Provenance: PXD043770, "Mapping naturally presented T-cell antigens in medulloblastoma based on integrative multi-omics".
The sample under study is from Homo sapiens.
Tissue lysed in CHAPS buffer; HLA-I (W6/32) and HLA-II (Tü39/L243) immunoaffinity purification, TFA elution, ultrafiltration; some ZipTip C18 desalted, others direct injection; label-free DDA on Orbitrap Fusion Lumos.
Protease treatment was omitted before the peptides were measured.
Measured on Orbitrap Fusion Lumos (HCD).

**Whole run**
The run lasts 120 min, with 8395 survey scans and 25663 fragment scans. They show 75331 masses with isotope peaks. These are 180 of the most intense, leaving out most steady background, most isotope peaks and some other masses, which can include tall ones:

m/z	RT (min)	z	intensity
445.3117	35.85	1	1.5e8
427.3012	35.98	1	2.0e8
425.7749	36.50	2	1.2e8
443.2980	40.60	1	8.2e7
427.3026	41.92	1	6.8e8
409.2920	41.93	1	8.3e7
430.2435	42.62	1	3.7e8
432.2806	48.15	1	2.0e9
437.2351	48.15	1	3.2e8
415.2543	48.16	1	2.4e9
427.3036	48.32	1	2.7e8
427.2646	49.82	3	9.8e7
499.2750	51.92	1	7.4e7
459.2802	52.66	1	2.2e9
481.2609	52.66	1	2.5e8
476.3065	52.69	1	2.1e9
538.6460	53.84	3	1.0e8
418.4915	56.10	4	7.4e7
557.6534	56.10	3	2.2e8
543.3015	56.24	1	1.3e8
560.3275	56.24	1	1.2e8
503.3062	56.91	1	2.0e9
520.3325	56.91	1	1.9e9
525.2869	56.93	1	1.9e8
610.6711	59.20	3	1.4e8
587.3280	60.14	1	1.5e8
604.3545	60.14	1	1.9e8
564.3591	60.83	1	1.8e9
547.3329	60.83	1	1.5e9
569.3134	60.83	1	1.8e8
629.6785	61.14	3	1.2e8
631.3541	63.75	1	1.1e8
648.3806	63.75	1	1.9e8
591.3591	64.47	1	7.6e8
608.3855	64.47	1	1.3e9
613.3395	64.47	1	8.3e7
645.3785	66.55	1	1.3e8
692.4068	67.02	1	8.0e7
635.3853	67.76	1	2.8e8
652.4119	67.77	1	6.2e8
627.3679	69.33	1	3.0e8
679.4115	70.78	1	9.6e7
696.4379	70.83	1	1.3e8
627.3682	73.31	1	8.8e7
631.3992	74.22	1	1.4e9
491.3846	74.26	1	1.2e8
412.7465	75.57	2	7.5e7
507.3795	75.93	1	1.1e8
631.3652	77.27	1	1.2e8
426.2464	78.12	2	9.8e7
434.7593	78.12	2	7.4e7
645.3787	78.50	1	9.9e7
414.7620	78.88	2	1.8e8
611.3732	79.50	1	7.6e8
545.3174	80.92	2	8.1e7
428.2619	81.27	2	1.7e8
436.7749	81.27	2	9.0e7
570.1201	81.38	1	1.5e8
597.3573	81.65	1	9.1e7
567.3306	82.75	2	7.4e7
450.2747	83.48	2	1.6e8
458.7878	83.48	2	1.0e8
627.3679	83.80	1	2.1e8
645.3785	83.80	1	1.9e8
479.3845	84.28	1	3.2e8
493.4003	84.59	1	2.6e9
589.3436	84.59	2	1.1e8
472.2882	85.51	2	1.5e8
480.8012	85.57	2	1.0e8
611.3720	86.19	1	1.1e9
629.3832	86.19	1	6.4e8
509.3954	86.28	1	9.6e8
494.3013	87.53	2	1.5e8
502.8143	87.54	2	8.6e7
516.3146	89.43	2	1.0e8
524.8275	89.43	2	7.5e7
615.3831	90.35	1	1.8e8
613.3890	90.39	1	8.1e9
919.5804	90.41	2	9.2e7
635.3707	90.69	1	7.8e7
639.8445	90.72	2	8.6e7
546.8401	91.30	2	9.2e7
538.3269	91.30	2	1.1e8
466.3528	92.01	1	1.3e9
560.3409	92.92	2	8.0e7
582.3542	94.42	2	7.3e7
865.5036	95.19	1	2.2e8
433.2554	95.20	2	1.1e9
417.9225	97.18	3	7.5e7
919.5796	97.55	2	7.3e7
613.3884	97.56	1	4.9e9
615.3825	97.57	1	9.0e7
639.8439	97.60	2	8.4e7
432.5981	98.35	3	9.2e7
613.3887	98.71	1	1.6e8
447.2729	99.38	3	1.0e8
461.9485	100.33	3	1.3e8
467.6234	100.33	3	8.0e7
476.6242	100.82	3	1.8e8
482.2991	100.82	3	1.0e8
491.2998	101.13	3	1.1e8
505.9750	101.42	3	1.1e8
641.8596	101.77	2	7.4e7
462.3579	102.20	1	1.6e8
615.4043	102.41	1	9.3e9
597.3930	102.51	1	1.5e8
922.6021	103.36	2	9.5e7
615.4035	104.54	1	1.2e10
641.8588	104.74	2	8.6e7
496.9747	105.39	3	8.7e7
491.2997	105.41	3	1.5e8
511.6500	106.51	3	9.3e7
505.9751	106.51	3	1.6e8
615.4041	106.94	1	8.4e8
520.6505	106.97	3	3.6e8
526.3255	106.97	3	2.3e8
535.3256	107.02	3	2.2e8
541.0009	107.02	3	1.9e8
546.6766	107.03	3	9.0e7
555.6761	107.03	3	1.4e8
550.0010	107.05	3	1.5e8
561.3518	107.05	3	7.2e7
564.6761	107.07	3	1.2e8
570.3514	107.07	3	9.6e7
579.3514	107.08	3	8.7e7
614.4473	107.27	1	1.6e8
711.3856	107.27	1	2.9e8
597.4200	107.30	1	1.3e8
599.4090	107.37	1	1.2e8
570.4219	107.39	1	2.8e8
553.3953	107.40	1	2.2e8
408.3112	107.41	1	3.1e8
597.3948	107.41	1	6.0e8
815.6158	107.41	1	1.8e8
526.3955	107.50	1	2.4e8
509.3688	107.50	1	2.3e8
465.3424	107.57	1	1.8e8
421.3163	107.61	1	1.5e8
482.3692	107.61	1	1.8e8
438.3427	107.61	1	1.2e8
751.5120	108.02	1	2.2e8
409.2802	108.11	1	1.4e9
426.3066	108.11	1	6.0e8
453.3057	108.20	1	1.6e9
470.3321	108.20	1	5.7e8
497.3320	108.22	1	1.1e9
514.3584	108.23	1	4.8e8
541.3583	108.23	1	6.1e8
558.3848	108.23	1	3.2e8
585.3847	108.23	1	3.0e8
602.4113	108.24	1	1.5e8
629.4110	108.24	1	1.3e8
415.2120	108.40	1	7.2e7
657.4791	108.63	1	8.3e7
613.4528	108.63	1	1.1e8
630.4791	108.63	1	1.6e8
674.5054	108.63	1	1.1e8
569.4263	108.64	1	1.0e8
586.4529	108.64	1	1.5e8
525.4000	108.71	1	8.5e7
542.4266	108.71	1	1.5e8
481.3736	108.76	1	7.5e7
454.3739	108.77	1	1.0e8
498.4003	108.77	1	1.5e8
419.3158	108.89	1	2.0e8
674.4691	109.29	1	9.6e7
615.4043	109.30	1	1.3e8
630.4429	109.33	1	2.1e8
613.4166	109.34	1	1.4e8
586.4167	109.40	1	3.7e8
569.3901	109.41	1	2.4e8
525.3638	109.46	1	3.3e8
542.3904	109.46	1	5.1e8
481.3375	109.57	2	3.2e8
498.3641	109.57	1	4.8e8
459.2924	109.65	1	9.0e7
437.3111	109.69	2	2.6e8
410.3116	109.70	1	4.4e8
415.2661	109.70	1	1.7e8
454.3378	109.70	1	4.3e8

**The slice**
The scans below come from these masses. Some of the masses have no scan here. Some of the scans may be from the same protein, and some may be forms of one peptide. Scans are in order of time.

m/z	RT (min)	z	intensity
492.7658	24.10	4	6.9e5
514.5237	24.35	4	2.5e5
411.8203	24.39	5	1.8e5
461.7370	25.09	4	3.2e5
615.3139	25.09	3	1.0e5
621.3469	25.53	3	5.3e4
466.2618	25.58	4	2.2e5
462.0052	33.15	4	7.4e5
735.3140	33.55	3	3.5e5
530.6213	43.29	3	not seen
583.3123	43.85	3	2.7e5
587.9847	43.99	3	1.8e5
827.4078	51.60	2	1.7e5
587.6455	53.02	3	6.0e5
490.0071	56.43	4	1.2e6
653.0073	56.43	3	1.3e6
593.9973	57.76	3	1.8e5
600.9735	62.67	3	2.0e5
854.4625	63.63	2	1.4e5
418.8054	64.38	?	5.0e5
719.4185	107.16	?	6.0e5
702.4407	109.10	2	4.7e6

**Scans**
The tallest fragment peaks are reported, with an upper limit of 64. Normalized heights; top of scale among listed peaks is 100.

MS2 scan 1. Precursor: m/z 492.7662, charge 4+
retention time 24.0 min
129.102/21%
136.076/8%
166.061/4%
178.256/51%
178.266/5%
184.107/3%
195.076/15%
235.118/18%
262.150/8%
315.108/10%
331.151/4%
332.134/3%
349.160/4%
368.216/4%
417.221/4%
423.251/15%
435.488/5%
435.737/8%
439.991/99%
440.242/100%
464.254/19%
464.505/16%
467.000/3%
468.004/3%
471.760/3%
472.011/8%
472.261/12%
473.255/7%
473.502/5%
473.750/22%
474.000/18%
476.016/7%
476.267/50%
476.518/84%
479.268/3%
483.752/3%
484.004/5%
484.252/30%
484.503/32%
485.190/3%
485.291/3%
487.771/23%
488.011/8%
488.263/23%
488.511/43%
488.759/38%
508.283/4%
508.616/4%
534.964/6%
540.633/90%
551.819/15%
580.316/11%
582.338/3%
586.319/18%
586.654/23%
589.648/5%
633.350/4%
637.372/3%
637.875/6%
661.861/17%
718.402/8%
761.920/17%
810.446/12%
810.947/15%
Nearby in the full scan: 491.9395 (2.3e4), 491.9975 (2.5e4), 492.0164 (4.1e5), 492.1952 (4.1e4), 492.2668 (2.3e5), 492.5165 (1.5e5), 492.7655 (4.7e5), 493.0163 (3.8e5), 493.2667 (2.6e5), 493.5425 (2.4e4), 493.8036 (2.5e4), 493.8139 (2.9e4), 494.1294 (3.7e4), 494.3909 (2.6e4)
Sequences that fit:
  NPHPSLGYKEIRKGESR | 0.99
Source protein: Chromogranin-A (CHGA, P10645)
Explained peaks:
y2+	262.15
y7++	423.25
y8++	487.77
y9++	551.82
y9+++	368.22
y10++	633.35
y11++	661.86
y12++	718.40
y12+++	479.27
y13++	761.92
y13+++	508.28
y14++	810.45
y14+++	540.63
y15+++	586.32
y15++++	439.99
y16++++	464.25
b3+	349.16
b2-NH3+	195.08
b3-H2O+	331.15
b3-NH3+	332.13
a2+	184.11
p-H2O++++	488.26
p-NH3++++	488.51
Y immonium	136.08
y15++++ M+1	440.24
y16++++ M+1	464.51
p-NH3++++ M+1	488.76
y13+++ M+1	508.62
y15+++ M+1	586.65
y14++ M+1	810.95

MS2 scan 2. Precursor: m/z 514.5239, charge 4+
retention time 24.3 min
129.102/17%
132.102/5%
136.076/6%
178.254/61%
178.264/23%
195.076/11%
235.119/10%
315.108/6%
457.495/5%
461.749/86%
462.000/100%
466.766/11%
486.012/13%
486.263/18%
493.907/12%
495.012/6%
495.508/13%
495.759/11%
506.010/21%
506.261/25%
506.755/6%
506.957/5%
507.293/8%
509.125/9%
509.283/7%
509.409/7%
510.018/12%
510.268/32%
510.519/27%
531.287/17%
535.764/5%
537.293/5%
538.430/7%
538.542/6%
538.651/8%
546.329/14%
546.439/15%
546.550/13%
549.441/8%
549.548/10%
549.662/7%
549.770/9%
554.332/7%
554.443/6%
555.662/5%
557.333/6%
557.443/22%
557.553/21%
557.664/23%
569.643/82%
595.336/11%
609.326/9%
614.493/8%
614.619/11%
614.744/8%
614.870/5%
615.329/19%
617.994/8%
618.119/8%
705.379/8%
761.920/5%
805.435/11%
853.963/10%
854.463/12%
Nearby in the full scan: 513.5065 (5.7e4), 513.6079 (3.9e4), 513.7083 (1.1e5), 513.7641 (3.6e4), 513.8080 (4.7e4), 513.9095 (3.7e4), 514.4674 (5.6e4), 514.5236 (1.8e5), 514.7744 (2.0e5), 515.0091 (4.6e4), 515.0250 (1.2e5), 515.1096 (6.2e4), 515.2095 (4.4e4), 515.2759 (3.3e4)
Relative to scan 1, the neutral mass is about 87.03 Da heavier. Moved by the same mass, divided by the ion's charge: scan 1's y7++ to 466.77 (y8++ here), y8++ to 531.29 (y9++ here), y9++ to 595.34 (y10++ here), y11++ to 705.38 (y12++ here), y12++ to 761.92 (y13++ here).
Sequences that fit:
  NPHPSLGYKEIRKGESRS | 0.90
Source protein: Chromogranin-A (CHGA, P10645)
Explained peaks:
y8++	466.77
y9++	531.29
y10++	595.34
y12++	705.38
y13++	761.92
y14++	805.44
y14+++	537.29
y16+++	615.33
y16++++	461.75
y17++++	486.01
b15+++	569.64
b2-NH3+	195.08
p-H2O++++	510.02
p-NH3++++	510.27
Y immonium	136.08
y16++++ M+1	462.00
y17++++ M+1	486.26
p-NH3++++ M+1	510.52

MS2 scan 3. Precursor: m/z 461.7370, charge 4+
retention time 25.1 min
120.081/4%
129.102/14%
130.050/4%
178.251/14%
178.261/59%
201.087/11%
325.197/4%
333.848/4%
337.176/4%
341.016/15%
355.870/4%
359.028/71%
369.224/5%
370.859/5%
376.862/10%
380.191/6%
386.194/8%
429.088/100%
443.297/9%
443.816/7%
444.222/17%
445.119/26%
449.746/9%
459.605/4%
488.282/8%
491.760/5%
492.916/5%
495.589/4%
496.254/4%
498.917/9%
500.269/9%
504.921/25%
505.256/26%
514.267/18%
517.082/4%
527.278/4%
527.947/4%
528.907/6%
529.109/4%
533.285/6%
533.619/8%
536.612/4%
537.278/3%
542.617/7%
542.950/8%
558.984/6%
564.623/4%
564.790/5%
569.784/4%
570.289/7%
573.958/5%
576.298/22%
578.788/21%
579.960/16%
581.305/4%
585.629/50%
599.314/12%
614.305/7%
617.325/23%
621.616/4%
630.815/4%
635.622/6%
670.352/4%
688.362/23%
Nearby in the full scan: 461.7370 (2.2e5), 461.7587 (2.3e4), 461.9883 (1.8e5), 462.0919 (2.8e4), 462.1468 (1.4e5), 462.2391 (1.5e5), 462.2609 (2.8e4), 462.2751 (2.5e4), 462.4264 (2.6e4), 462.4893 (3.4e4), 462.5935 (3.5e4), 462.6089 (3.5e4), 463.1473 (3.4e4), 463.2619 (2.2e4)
Sequences that fit:
  EERKRAQEEAERLEA | 0.98
Source protein: Ezrin (EZR, P15311)
Explained peaks:
y4+	488.28
y5+	617.33
y6+	688.36
b7++	449.75
b8++	514.27
b9++	578.79
b9+++	386.19
b10++	614.31
b12+++	504.92
b13+++	542.62
b14+++	585.63
y2-H2O+	201.09
y5-H2O+	599.31
y6-H2O+	670.35
b8-H2O++	505.26
b9-H2O++	569.78
b13+++ M+1	542.95

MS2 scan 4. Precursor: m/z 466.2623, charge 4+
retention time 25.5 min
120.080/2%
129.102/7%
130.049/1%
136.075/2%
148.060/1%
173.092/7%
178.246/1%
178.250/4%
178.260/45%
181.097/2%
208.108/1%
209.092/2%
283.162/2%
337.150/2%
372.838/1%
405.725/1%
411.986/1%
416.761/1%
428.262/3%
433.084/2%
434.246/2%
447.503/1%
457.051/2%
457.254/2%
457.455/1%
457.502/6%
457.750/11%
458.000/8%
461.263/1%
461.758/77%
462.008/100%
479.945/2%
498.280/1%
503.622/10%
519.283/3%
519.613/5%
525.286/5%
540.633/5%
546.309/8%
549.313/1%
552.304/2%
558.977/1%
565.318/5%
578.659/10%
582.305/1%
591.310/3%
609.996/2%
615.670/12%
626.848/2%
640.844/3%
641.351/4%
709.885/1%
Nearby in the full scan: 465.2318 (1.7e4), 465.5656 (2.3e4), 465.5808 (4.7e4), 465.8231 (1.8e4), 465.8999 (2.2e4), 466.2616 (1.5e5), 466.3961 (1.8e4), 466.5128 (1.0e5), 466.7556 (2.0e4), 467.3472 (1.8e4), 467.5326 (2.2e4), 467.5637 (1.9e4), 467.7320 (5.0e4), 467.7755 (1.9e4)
Sequences that fit:
  QPQARYQRVAVHRVPG | 0.99
Source protein: Semaphorin-4B (SEMA4B, Q9NPR2)
Explained peaks:
y2+	173.09
y4+	428.26
y5+	565.32
y5++	283.16
y12+++	479.95
y13+++	503.62
y14+++	546.31
y15+++	578.66
y15++++	434.25
b2-H2O+	208.11
b2-NH3+	209.09
b3-NH3+	337.15
b10-NH3++	591.31
b11-NH3++	640.84
p-H2O++++	461.76
p-NH3++++	462.01
Y immonium	136.08
b11-NH3++ M+1	641.35

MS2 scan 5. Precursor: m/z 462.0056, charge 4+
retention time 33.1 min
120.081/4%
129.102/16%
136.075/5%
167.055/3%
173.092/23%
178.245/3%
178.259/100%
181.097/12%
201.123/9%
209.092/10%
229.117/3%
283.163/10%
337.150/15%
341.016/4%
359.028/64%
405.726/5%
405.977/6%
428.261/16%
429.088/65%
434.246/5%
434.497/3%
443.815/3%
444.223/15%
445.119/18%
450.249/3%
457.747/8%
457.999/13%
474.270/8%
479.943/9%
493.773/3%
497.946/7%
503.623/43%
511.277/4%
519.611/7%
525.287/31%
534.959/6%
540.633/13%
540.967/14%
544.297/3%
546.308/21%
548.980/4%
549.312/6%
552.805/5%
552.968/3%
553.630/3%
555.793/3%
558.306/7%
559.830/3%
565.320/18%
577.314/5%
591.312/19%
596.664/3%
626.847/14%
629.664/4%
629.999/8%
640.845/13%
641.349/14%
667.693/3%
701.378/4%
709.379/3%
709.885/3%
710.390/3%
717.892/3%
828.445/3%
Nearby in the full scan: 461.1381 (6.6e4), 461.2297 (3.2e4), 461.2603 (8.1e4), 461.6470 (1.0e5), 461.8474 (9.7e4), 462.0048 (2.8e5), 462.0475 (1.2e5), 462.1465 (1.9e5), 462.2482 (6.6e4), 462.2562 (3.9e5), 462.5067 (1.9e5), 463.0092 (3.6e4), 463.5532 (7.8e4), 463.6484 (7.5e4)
Against scan 4, this peptide measures about 17.03 Da lighter. Recurring here: that scan's y2+, y4+, y5+, y5++, y12+++, y13+++, y14+++ and y15++++.
Sequences that fit:
  [-17.0265]-QPQARYQRVAVHRVPG | 0.99
Source protein: Semaphorin-4B (SEMA4B, Q9NPR2)
Explained peaks:
y2+	173.09
y4+	428.26
y5+	565.32
y5++	283.16
y10++	559.83
y12+++	479.94
y13+++	503.62
y14+++	546.31
y15++++	434.25
b2+	209.09
b3+	337.15
b9++	555.79
b10++	591.31
b11++	640.85
b12++	709.38
b13+++	525.29
b14+++	558.31
b14-NH3++	828.45
a2+	181.10
p-NH3++++	457.75
Y immonium	136.08
y15++++ M+1	434.50
p-NH3++++ M+1	458.00
b11++ M+1	641.35
b12++ M+1	709.89
b12++ M+2	710.39

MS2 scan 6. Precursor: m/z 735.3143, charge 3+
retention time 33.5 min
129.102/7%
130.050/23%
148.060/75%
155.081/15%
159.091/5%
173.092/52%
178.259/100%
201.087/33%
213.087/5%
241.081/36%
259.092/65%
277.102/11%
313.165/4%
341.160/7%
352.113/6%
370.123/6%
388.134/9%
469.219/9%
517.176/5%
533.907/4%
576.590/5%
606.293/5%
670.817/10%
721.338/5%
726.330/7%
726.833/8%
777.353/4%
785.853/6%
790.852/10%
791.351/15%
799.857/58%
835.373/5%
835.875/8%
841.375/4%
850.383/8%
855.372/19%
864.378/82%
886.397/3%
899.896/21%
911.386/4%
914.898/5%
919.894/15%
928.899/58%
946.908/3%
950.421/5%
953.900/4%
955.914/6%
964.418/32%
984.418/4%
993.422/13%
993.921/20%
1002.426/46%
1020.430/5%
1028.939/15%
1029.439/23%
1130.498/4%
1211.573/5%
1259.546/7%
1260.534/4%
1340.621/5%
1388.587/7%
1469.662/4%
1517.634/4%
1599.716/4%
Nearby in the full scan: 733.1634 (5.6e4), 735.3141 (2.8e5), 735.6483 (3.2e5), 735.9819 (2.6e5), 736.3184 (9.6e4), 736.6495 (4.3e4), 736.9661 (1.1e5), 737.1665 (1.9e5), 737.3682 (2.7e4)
Sequences that fit:
  PGWQAKREEEEEEEEEAE | 0.99
Source protein: Chromogranin-A (CHGA, P10645)
Explained peaks:
y1+	148.06
b2+	155.08
b3+	341.16
b4+	469.22
b10+	1211.57
b10++	606.29
b11+	1340.62
b11++	670.82
b12+	1469.66
b13++	799.86
b14++	864.38
b15++	928.90
b16++	993.42
b17++	1028.94
y1-H2O+	130.05
y2-H2O+	201.09
b12-H2O++	726.33
b13-H2O++	790.85
b13-NH3++	791.35
b14-H2O++	855.37
b15-H2O++	919.89
b16-H2O++	984.42
b17-NH3++	1020.43
a3+	313.17
int. EE-H2O	241.08
int. EE	259.09
int. EEE-H2O	370.12
int. EEE	388.13
int. EEEE	517.18
W immonium	159.09
b12-H2O++ M+1	726.83
b16++ M+1	993.92
b17++ M+1	1029.44

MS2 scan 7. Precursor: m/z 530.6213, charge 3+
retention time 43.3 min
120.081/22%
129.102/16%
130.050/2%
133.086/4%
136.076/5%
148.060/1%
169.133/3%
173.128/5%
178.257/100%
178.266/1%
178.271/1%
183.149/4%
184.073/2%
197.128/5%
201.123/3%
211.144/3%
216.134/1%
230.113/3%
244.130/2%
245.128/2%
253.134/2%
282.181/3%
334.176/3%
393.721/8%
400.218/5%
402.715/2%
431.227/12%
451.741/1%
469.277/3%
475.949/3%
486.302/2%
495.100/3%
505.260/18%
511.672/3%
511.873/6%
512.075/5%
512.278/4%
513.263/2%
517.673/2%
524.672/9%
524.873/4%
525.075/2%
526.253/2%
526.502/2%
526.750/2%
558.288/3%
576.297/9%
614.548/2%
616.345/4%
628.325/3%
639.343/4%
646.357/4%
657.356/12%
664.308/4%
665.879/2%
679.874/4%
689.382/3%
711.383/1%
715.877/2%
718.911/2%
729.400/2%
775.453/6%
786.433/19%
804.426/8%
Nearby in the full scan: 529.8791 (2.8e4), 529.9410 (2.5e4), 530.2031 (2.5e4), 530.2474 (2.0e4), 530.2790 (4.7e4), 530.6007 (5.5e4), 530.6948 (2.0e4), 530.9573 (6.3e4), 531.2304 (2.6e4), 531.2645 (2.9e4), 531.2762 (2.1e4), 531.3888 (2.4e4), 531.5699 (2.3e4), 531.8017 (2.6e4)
Sequences that fit:
  STKGPSVFPLAPSSKS | 0.90
Source protein: Immunoglobulin gamma-1 heavy chain (P0DOX5) (or a close relative)
Explained peaks:
y5+	505.26
y5++	253.13
y6+	576.30
y7+	689.38
y8+	786.43
y8++	393.72
b6+	558.29
b7+	657.36
b8+	804.43
b8++	402.72
y2-H2O+	216.13
y5-H2O++	244.13
b7-H2O+	639.34
int. PLA	282.18
int. SVF	334.18
int. PSSK	400.22
int. PSVF	431.23
F immonium	120.08

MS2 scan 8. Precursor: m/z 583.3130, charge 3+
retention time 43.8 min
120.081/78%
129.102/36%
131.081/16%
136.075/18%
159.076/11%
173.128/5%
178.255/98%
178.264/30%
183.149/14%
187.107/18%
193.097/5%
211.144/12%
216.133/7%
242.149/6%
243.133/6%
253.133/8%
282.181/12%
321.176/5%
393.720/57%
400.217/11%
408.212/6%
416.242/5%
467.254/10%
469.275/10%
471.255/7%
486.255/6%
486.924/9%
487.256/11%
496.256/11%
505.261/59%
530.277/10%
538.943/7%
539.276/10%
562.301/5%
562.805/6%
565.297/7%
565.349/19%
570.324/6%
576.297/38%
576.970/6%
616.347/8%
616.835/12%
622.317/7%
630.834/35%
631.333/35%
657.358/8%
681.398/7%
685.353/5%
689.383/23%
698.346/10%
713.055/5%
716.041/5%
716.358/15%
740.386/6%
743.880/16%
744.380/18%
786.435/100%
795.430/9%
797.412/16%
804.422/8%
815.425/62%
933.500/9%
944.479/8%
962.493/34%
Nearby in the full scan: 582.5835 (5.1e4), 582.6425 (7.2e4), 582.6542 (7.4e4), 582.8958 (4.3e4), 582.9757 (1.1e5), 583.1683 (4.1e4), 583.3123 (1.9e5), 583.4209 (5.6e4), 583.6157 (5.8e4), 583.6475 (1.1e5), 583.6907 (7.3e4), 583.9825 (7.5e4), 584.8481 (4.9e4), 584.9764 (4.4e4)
Compared with scan 7, this peptide measures about 158.08 Da heavier. Recurring here: that scan's y5+, y5++, y6+, y7+, y8+ and y8++. Shifted by that mass: that scan's b6+ to 716.36 (b8+ here), b7+ to 815.43 (b9+ here), b8+ to 962.49 (b10+ here).
Sequences that fit:
  SASTKGPSVFPLAPSSKS | 0.99
Source protein: Immunoglobulin gamma-1 heavy chain (P0DOX5)
Explained peaks:
y3+	321.18
y4+	408.21
y5+	505.26
y5++	253.13
y6+	576.30
y7+	689.38
y8+	786.44
y8++	393.72
y9+	933.50
y9++	467.25
y16++	795.43
b2+	159.08
b8+	716.36
b9+	815.43
b10+	962.49
b11++	530.28
y2-H2O+	216.13
b8-H2O+	698.35
b9-H2O+	797.41
b10-H2O+	944.48
a2+	131.08
int. PL-CO	183.15
int. SV	187.11
int. PL	211.14
int. PLA	282.18
int. PSSK	400.22
F immonium	120.08

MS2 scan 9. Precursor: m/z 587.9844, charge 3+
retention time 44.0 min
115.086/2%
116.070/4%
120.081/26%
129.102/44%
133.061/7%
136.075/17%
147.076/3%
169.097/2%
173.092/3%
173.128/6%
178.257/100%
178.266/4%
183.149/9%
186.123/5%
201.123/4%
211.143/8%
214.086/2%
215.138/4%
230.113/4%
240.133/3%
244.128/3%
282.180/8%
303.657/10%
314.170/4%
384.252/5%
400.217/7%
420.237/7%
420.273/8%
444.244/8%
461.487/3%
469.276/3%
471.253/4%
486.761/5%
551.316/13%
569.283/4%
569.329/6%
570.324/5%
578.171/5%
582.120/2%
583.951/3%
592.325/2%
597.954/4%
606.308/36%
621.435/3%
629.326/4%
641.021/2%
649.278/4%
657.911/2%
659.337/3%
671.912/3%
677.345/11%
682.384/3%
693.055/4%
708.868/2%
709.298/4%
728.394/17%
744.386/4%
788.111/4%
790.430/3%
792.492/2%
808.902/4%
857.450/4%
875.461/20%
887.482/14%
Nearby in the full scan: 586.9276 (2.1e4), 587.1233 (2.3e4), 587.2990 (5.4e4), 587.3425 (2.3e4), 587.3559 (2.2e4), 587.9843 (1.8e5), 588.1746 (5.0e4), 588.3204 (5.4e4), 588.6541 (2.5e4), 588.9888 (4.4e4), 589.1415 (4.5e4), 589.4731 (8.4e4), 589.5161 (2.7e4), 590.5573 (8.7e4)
Sequences that fit:
  ASTKGPSVFPLAPSSKST | 0.90
Source protein: Immunoglobulin gamma-1 heavy chain (P0DOX5) (or a close relative)
Explained peaks:
y6+	606.31
y6++	303.66
y7+	677.35
y8+	790.43
y9+	887.48
y9++	444.24
b7+	629.33
b8+	728.39
b9+	875.46
b10++	486.76
y7-H2O+	659.34
b9-H2O+	857.45
int. PLA	282.18
int. PSSK	400.22
F immonium	120.08

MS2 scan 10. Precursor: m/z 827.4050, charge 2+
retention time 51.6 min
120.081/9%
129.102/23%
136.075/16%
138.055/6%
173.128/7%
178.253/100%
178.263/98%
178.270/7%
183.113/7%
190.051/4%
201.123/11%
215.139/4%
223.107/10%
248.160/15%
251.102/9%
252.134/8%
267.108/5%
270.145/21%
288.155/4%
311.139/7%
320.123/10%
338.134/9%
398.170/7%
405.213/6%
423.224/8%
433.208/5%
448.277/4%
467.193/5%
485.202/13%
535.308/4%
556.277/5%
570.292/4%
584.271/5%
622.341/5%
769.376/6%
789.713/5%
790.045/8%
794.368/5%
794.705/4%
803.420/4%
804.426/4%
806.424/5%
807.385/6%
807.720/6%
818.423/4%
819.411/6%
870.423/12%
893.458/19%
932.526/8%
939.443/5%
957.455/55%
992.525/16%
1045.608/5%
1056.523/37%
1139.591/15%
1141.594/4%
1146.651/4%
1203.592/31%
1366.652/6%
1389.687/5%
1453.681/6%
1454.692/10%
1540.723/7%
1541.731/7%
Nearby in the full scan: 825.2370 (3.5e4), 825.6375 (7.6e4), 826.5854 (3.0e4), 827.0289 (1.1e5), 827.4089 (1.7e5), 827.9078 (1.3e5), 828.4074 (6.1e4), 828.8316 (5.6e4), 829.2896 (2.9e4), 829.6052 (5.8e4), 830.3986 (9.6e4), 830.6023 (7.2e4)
Sequences that fit:
  ISSYFVSTM[+15.9949]SSSIKT | 0.99
Source protein: Core histone macro-H2A.1 (MACROH2A1, O75367)
Explained peaks:
y2+	248.16
y4+	448.28
y5+	535.31
y6+	622.34
y7+	769.38
y8+	870.42
y9+	957.46
y10+	1056.52
y11+	1203.59
y12+	1366.65
y13+	1453.68
y14+	1540.72
b2+	201.12
b3+	288.16
y8-CH4SO+	806.42
y9-CH4SO+	893.46
y9-H2O+	939.44
y10-CH4SO+	992.53
y11-CH4SO+	1139.59
y13-CH4SO+	1389.69
b2-H2O+	183.11
b3-H2O+	270.15
b4-H2O+	433.21
a2+	173.13
int. SSY-H2O	320.12
int. SSY	338.13
int. SYF	398.17
int. SSYF	485.20
F immonium	120.08
Y immonium	136.08
y13+ M+1	1454.69
y14+ M+1	1541.73

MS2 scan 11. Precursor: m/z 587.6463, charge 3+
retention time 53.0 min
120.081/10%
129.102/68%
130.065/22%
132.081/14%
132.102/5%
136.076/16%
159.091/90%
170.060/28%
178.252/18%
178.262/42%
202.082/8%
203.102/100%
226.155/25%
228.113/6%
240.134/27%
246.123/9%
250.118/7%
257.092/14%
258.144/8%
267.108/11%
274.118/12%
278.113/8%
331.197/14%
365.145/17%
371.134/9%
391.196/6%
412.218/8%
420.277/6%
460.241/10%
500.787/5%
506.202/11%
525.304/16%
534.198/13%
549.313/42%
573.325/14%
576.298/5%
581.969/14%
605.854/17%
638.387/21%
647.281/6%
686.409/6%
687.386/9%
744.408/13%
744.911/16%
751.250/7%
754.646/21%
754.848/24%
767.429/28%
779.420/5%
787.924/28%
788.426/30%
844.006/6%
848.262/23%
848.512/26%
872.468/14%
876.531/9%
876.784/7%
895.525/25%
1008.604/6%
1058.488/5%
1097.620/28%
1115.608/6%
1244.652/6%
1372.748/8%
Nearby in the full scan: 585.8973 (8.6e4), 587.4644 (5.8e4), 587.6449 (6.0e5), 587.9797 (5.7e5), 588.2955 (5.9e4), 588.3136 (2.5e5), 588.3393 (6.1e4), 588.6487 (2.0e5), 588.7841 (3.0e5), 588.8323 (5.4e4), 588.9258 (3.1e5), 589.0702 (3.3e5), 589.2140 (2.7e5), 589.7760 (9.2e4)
Sequences that fit:
  WSNYLPKGEIIEKPS | 0.99
Source protein: Solute carrier family 12 member 6 (SLC12A6, Q9UHW9)
Explained peaks:
y2+	203.10
y3+	331.20
y4+	460.24
y5+	573.33
y6+	686.41
y8+	872.47
y9++	500.79
y10+	1097.62
y10++	549.31
y11++	605.85
y12++	687.39
y13++	744.41
y14++	787.92
b2+	274.12
b3-NH3+	371.13
b4-NH3+	534.20
b5-NH3+	647.28
b9-NH3+	1058.49
a2+	246.12
p-NH3+++	581.97
int. SN	202.08
int. PK	226.16
int. EK-H2O	240.13
int. NY-CO	250.12
int. EK	258.14
int. NY	278.11
int. SNY	365.15
int. NYL	391.20
int. PKGE	412.22
int. PKGEI	525.30
int. PKGEII	638.39
Y immonium	136.08
W immonium	159.09
y13++ M+1	744.91
y14++ M+1	788.43

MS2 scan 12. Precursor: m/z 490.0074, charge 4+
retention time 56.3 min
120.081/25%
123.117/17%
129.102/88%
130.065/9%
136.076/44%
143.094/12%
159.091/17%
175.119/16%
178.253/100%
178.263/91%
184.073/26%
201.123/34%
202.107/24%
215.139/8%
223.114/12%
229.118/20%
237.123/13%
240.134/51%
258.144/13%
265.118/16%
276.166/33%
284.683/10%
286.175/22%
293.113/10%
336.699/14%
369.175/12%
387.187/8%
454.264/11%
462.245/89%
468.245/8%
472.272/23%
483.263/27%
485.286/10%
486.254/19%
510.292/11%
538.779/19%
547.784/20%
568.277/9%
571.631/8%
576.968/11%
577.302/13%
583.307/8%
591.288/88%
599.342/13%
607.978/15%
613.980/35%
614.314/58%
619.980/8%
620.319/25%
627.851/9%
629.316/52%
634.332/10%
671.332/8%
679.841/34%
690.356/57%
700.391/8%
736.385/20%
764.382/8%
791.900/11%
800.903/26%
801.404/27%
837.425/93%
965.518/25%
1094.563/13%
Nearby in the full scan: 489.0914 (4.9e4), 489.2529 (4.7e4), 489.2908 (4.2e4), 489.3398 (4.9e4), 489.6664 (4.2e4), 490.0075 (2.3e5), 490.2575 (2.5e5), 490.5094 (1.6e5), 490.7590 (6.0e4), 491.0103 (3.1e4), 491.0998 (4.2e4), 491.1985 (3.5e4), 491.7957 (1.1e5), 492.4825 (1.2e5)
Sequences that fit:
  VEKELTYEKFVEWTR | 0.99
Source protein: Serpin B6 (SERPINB6, P35237)
Explained peaks:
y1+	175.12
y2+	276.17
y3+	462.25
y4+	591.29
y5+	690.36
y6+	837.43
y7+	965.52
y7++	483.26
y8+	1094.56
y8++	547.78
y9++	629.32
y10++	679.84
y11++	736.39
y12++	800.90
y13+++	576.97
y14+++	619.98
b2+	229.12
b4+	486.25
b5+	599.34
b6+	700.39
b10++	634.33
y3-NH3++	223.11
y8-H2O++	538.78
y10-NH3++	671.33
y12-H2O++	791.90
b4-H2O+	468.25
a2+	201.12
int. LT	215.14
int. TY-CO	237.12
int. EK-H2O	240.13
int. EK	258.14
int. TY	265.12
int. YE	293.11
int. EKE-H2O	369.18
int. EKE	387.19
int. KELT	472.27
int. YEKF	568.28
F immonium	120.08
Y immonium	136.08
W immonium	159.09
y13+++ M+1	577.30
y12++ M+1	801.40

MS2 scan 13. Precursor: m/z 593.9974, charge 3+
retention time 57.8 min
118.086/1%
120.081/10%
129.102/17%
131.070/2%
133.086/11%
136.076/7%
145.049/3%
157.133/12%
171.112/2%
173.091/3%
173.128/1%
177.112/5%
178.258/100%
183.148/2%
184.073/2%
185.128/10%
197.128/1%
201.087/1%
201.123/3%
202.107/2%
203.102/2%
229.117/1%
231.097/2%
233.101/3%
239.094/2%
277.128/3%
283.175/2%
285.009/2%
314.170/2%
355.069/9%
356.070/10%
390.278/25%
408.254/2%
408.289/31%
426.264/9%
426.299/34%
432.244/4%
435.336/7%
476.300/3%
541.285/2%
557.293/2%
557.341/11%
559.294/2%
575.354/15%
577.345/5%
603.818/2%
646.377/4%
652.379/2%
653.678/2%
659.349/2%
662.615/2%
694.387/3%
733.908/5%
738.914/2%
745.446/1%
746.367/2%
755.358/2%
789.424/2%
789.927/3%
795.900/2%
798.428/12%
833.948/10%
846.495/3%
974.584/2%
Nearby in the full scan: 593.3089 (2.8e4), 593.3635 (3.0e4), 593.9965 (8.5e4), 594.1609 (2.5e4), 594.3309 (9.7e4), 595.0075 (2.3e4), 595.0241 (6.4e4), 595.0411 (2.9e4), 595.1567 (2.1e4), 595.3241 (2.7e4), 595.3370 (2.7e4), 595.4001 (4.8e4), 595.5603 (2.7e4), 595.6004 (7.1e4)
Sequences that fit:
  LAEYTEVKTVTIKLGD | 0.99
Source protein: Retinaldehyde dehydrogenase 3 (ALDH1A3, P47895)
Explained peaks:
y4+	432.24
y6+	646.38
y7+	745.45
y8+	846.50
y9+	974.58
y12++	652.38
y13++	733.91
y14++	798.43
y15++	833.95
b2+	185.13
b3+	314.17
b13++	738.91
y14-H2O++	789.42
b10-NH3++	559.29
a2+	157.13
Y immonium	136.08
y14-H2O++ M+1	789.93

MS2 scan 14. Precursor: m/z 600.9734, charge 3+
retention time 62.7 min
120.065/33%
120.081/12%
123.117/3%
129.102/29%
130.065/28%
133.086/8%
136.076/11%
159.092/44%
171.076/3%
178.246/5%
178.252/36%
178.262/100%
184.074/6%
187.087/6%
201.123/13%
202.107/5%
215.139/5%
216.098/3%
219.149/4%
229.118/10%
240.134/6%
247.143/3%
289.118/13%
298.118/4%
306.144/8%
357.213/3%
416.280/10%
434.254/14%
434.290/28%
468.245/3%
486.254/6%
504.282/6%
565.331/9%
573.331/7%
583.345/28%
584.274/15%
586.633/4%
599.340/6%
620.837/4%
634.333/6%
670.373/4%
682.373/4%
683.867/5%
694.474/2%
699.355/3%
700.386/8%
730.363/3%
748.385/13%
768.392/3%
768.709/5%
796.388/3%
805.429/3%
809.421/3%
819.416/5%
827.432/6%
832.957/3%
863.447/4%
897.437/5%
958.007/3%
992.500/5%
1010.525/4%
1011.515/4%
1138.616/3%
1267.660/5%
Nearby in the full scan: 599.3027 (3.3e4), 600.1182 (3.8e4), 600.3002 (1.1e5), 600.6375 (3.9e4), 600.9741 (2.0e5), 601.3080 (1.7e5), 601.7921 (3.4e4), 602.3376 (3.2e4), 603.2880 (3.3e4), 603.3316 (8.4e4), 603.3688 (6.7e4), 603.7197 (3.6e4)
Compared with scan 12, the neutral mass is about 156.10 Da lighter. Shared peaks include that scan's b2+, b4+, b5+, b6+ and b10++. Moved by the same mass: scan 12's y2+ to 120.07 (y1+ here), y3+ to 306.14 (y2+ here), y7+ to 809.42 (y6+ here).
Sequences that fit:
  VEKELTYEKFVEWT | 0.99
Source protein: Serpin B6 (SERPINB6, P35237)
Explained peaks:
y1+	120.07
y2+	306.14
y6+	809.42
b2+	229.12
b3+	357.21
b4+	486.25
b5+	599.34
b6+	700.39
b7+	863.45
b8+	992.50
b10+	1267.66
b10++	634.33
b11++	683.87
b12++	748.39
b4-H2O+	468.25
b6-H2O+	682.37
a2+	201.12
int. EKFV	504.28
F immonium	120.08
Y immonium	136.08
W immonium	159.09

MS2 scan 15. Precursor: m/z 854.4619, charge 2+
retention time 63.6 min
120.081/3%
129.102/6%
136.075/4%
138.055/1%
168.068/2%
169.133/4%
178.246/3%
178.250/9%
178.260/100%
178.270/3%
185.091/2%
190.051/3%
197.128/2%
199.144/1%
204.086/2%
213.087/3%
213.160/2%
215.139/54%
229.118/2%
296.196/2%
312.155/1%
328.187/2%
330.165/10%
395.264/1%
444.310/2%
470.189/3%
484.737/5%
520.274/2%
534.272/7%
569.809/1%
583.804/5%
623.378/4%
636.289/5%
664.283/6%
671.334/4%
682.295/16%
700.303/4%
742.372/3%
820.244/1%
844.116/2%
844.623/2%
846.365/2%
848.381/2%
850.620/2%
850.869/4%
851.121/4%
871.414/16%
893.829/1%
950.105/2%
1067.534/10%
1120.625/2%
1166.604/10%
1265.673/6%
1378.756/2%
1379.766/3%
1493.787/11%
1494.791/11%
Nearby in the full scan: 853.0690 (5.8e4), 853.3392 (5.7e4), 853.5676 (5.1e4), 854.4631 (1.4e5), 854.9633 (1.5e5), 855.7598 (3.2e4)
Sequences that fit:
  IDGEKQAEPVVVLDPV | 0.99
Source protein: Shootin-1 (SHTN1, A0MZ66)
Explained peaks:
y2+	215.14
y3+	330.17
b2+	229.12
b6+	671.33
b7+	742.37
b8+	871.41
b9++	484.74
b10+	1067.53
b10++	534.27
b11+	1166.60
b11++	583.80
b12+	1265.67
b13+	1378.76
b14+	1493.79
y2-H2O+	197.13
y3-H2O+	312.16
y6-H2O+	623.38
int. PVV	296.20
int. VLD	328.19
int. PVVV	395.26
b13+ M+1	1379.77
b14+ M+1	1494.79

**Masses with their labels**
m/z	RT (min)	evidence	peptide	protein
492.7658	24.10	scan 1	NPHPSLGYKEIRKGESR	CHGA
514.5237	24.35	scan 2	NPHPSLGYKEIRKGESRS	CHGA
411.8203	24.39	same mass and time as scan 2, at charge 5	NPHPSLGYKEIRKGESRS	CHGA
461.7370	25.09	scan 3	EERKRAQEEAERLEA	EZR
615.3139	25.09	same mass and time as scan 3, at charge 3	EERKRAQEEAERLEA	EZR
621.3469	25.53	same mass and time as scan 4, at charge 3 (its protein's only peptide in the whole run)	QPQARYQRVAVHRVPG	SEMA4B (rests on one peptide)
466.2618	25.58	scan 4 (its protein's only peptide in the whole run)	QPQARYQRVAVHRVPG	SEMA4B (rests on one peptide)
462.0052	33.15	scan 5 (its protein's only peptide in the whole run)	[-17.0265]-QPQARYQRVAVHRVPG	SEMA4B (rests on one peptide)
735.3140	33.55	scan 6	PGWQAKREEEEEEEEEAE	CHGA
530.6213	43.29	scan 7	STKGPSVFPLAPSSKS	Immunoglobulin gamma-1 heavy chain (P0DOX5) (or a close relative)
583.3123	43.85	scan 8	SASTKGPSVFPLAPSSKS	Immunoglobulin gamma-1 heavy chain (P0DOX5)
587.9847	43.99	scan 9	ASTKGPSVFPLAPSSKST	Immunoglobulin gamma-1 heavy chain (P0DOX5) (or a close relative)
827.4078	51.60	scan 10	ISSYFVSTM[+15.9949]SSSIKT	MACROH2A1
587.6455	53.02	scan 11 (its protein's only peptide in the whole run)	WSNYLPKGEIIEKPS	SLC12A6 (rests on one peptide)
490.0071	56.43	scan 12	VEKELTYEKFVEWTR	SERPINB6
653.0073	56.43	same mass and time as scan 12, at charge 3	VEKELTYEKFVEWTR	SERPINB6
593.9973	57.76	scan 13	LAEYTEVKTVTIKLGD	ALDH1A3
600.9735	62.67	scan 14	VEKELTYEKFVEWT	SERPINB6
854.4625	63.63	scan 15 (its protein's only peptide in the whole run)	IDGEKQAEPVVVLDPV	SHTN1 (rests on one peptide)
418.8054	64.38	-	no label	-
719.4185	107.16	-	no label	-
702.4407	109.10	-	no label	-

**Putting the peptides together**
- Scans 1, 2 and 6: 3 peptides of Chromogranin-A (CHGA, P10645). These scans cover residues 221-238 and 255-272 of its 457 residues.
- Scans 7, 8 and 9: 3 peptides of Immunoglobulin gamma-1 heavy chain (P0DOX5). These scans cover residues 119-137 of its 449 residues. 2 of the peptides could also come from a close relative.
- Scans 12 and 14: 2 peptides of Serpin B6 (SERPINB6, P35237). These scans cover residues 244-258 of its 376 residues.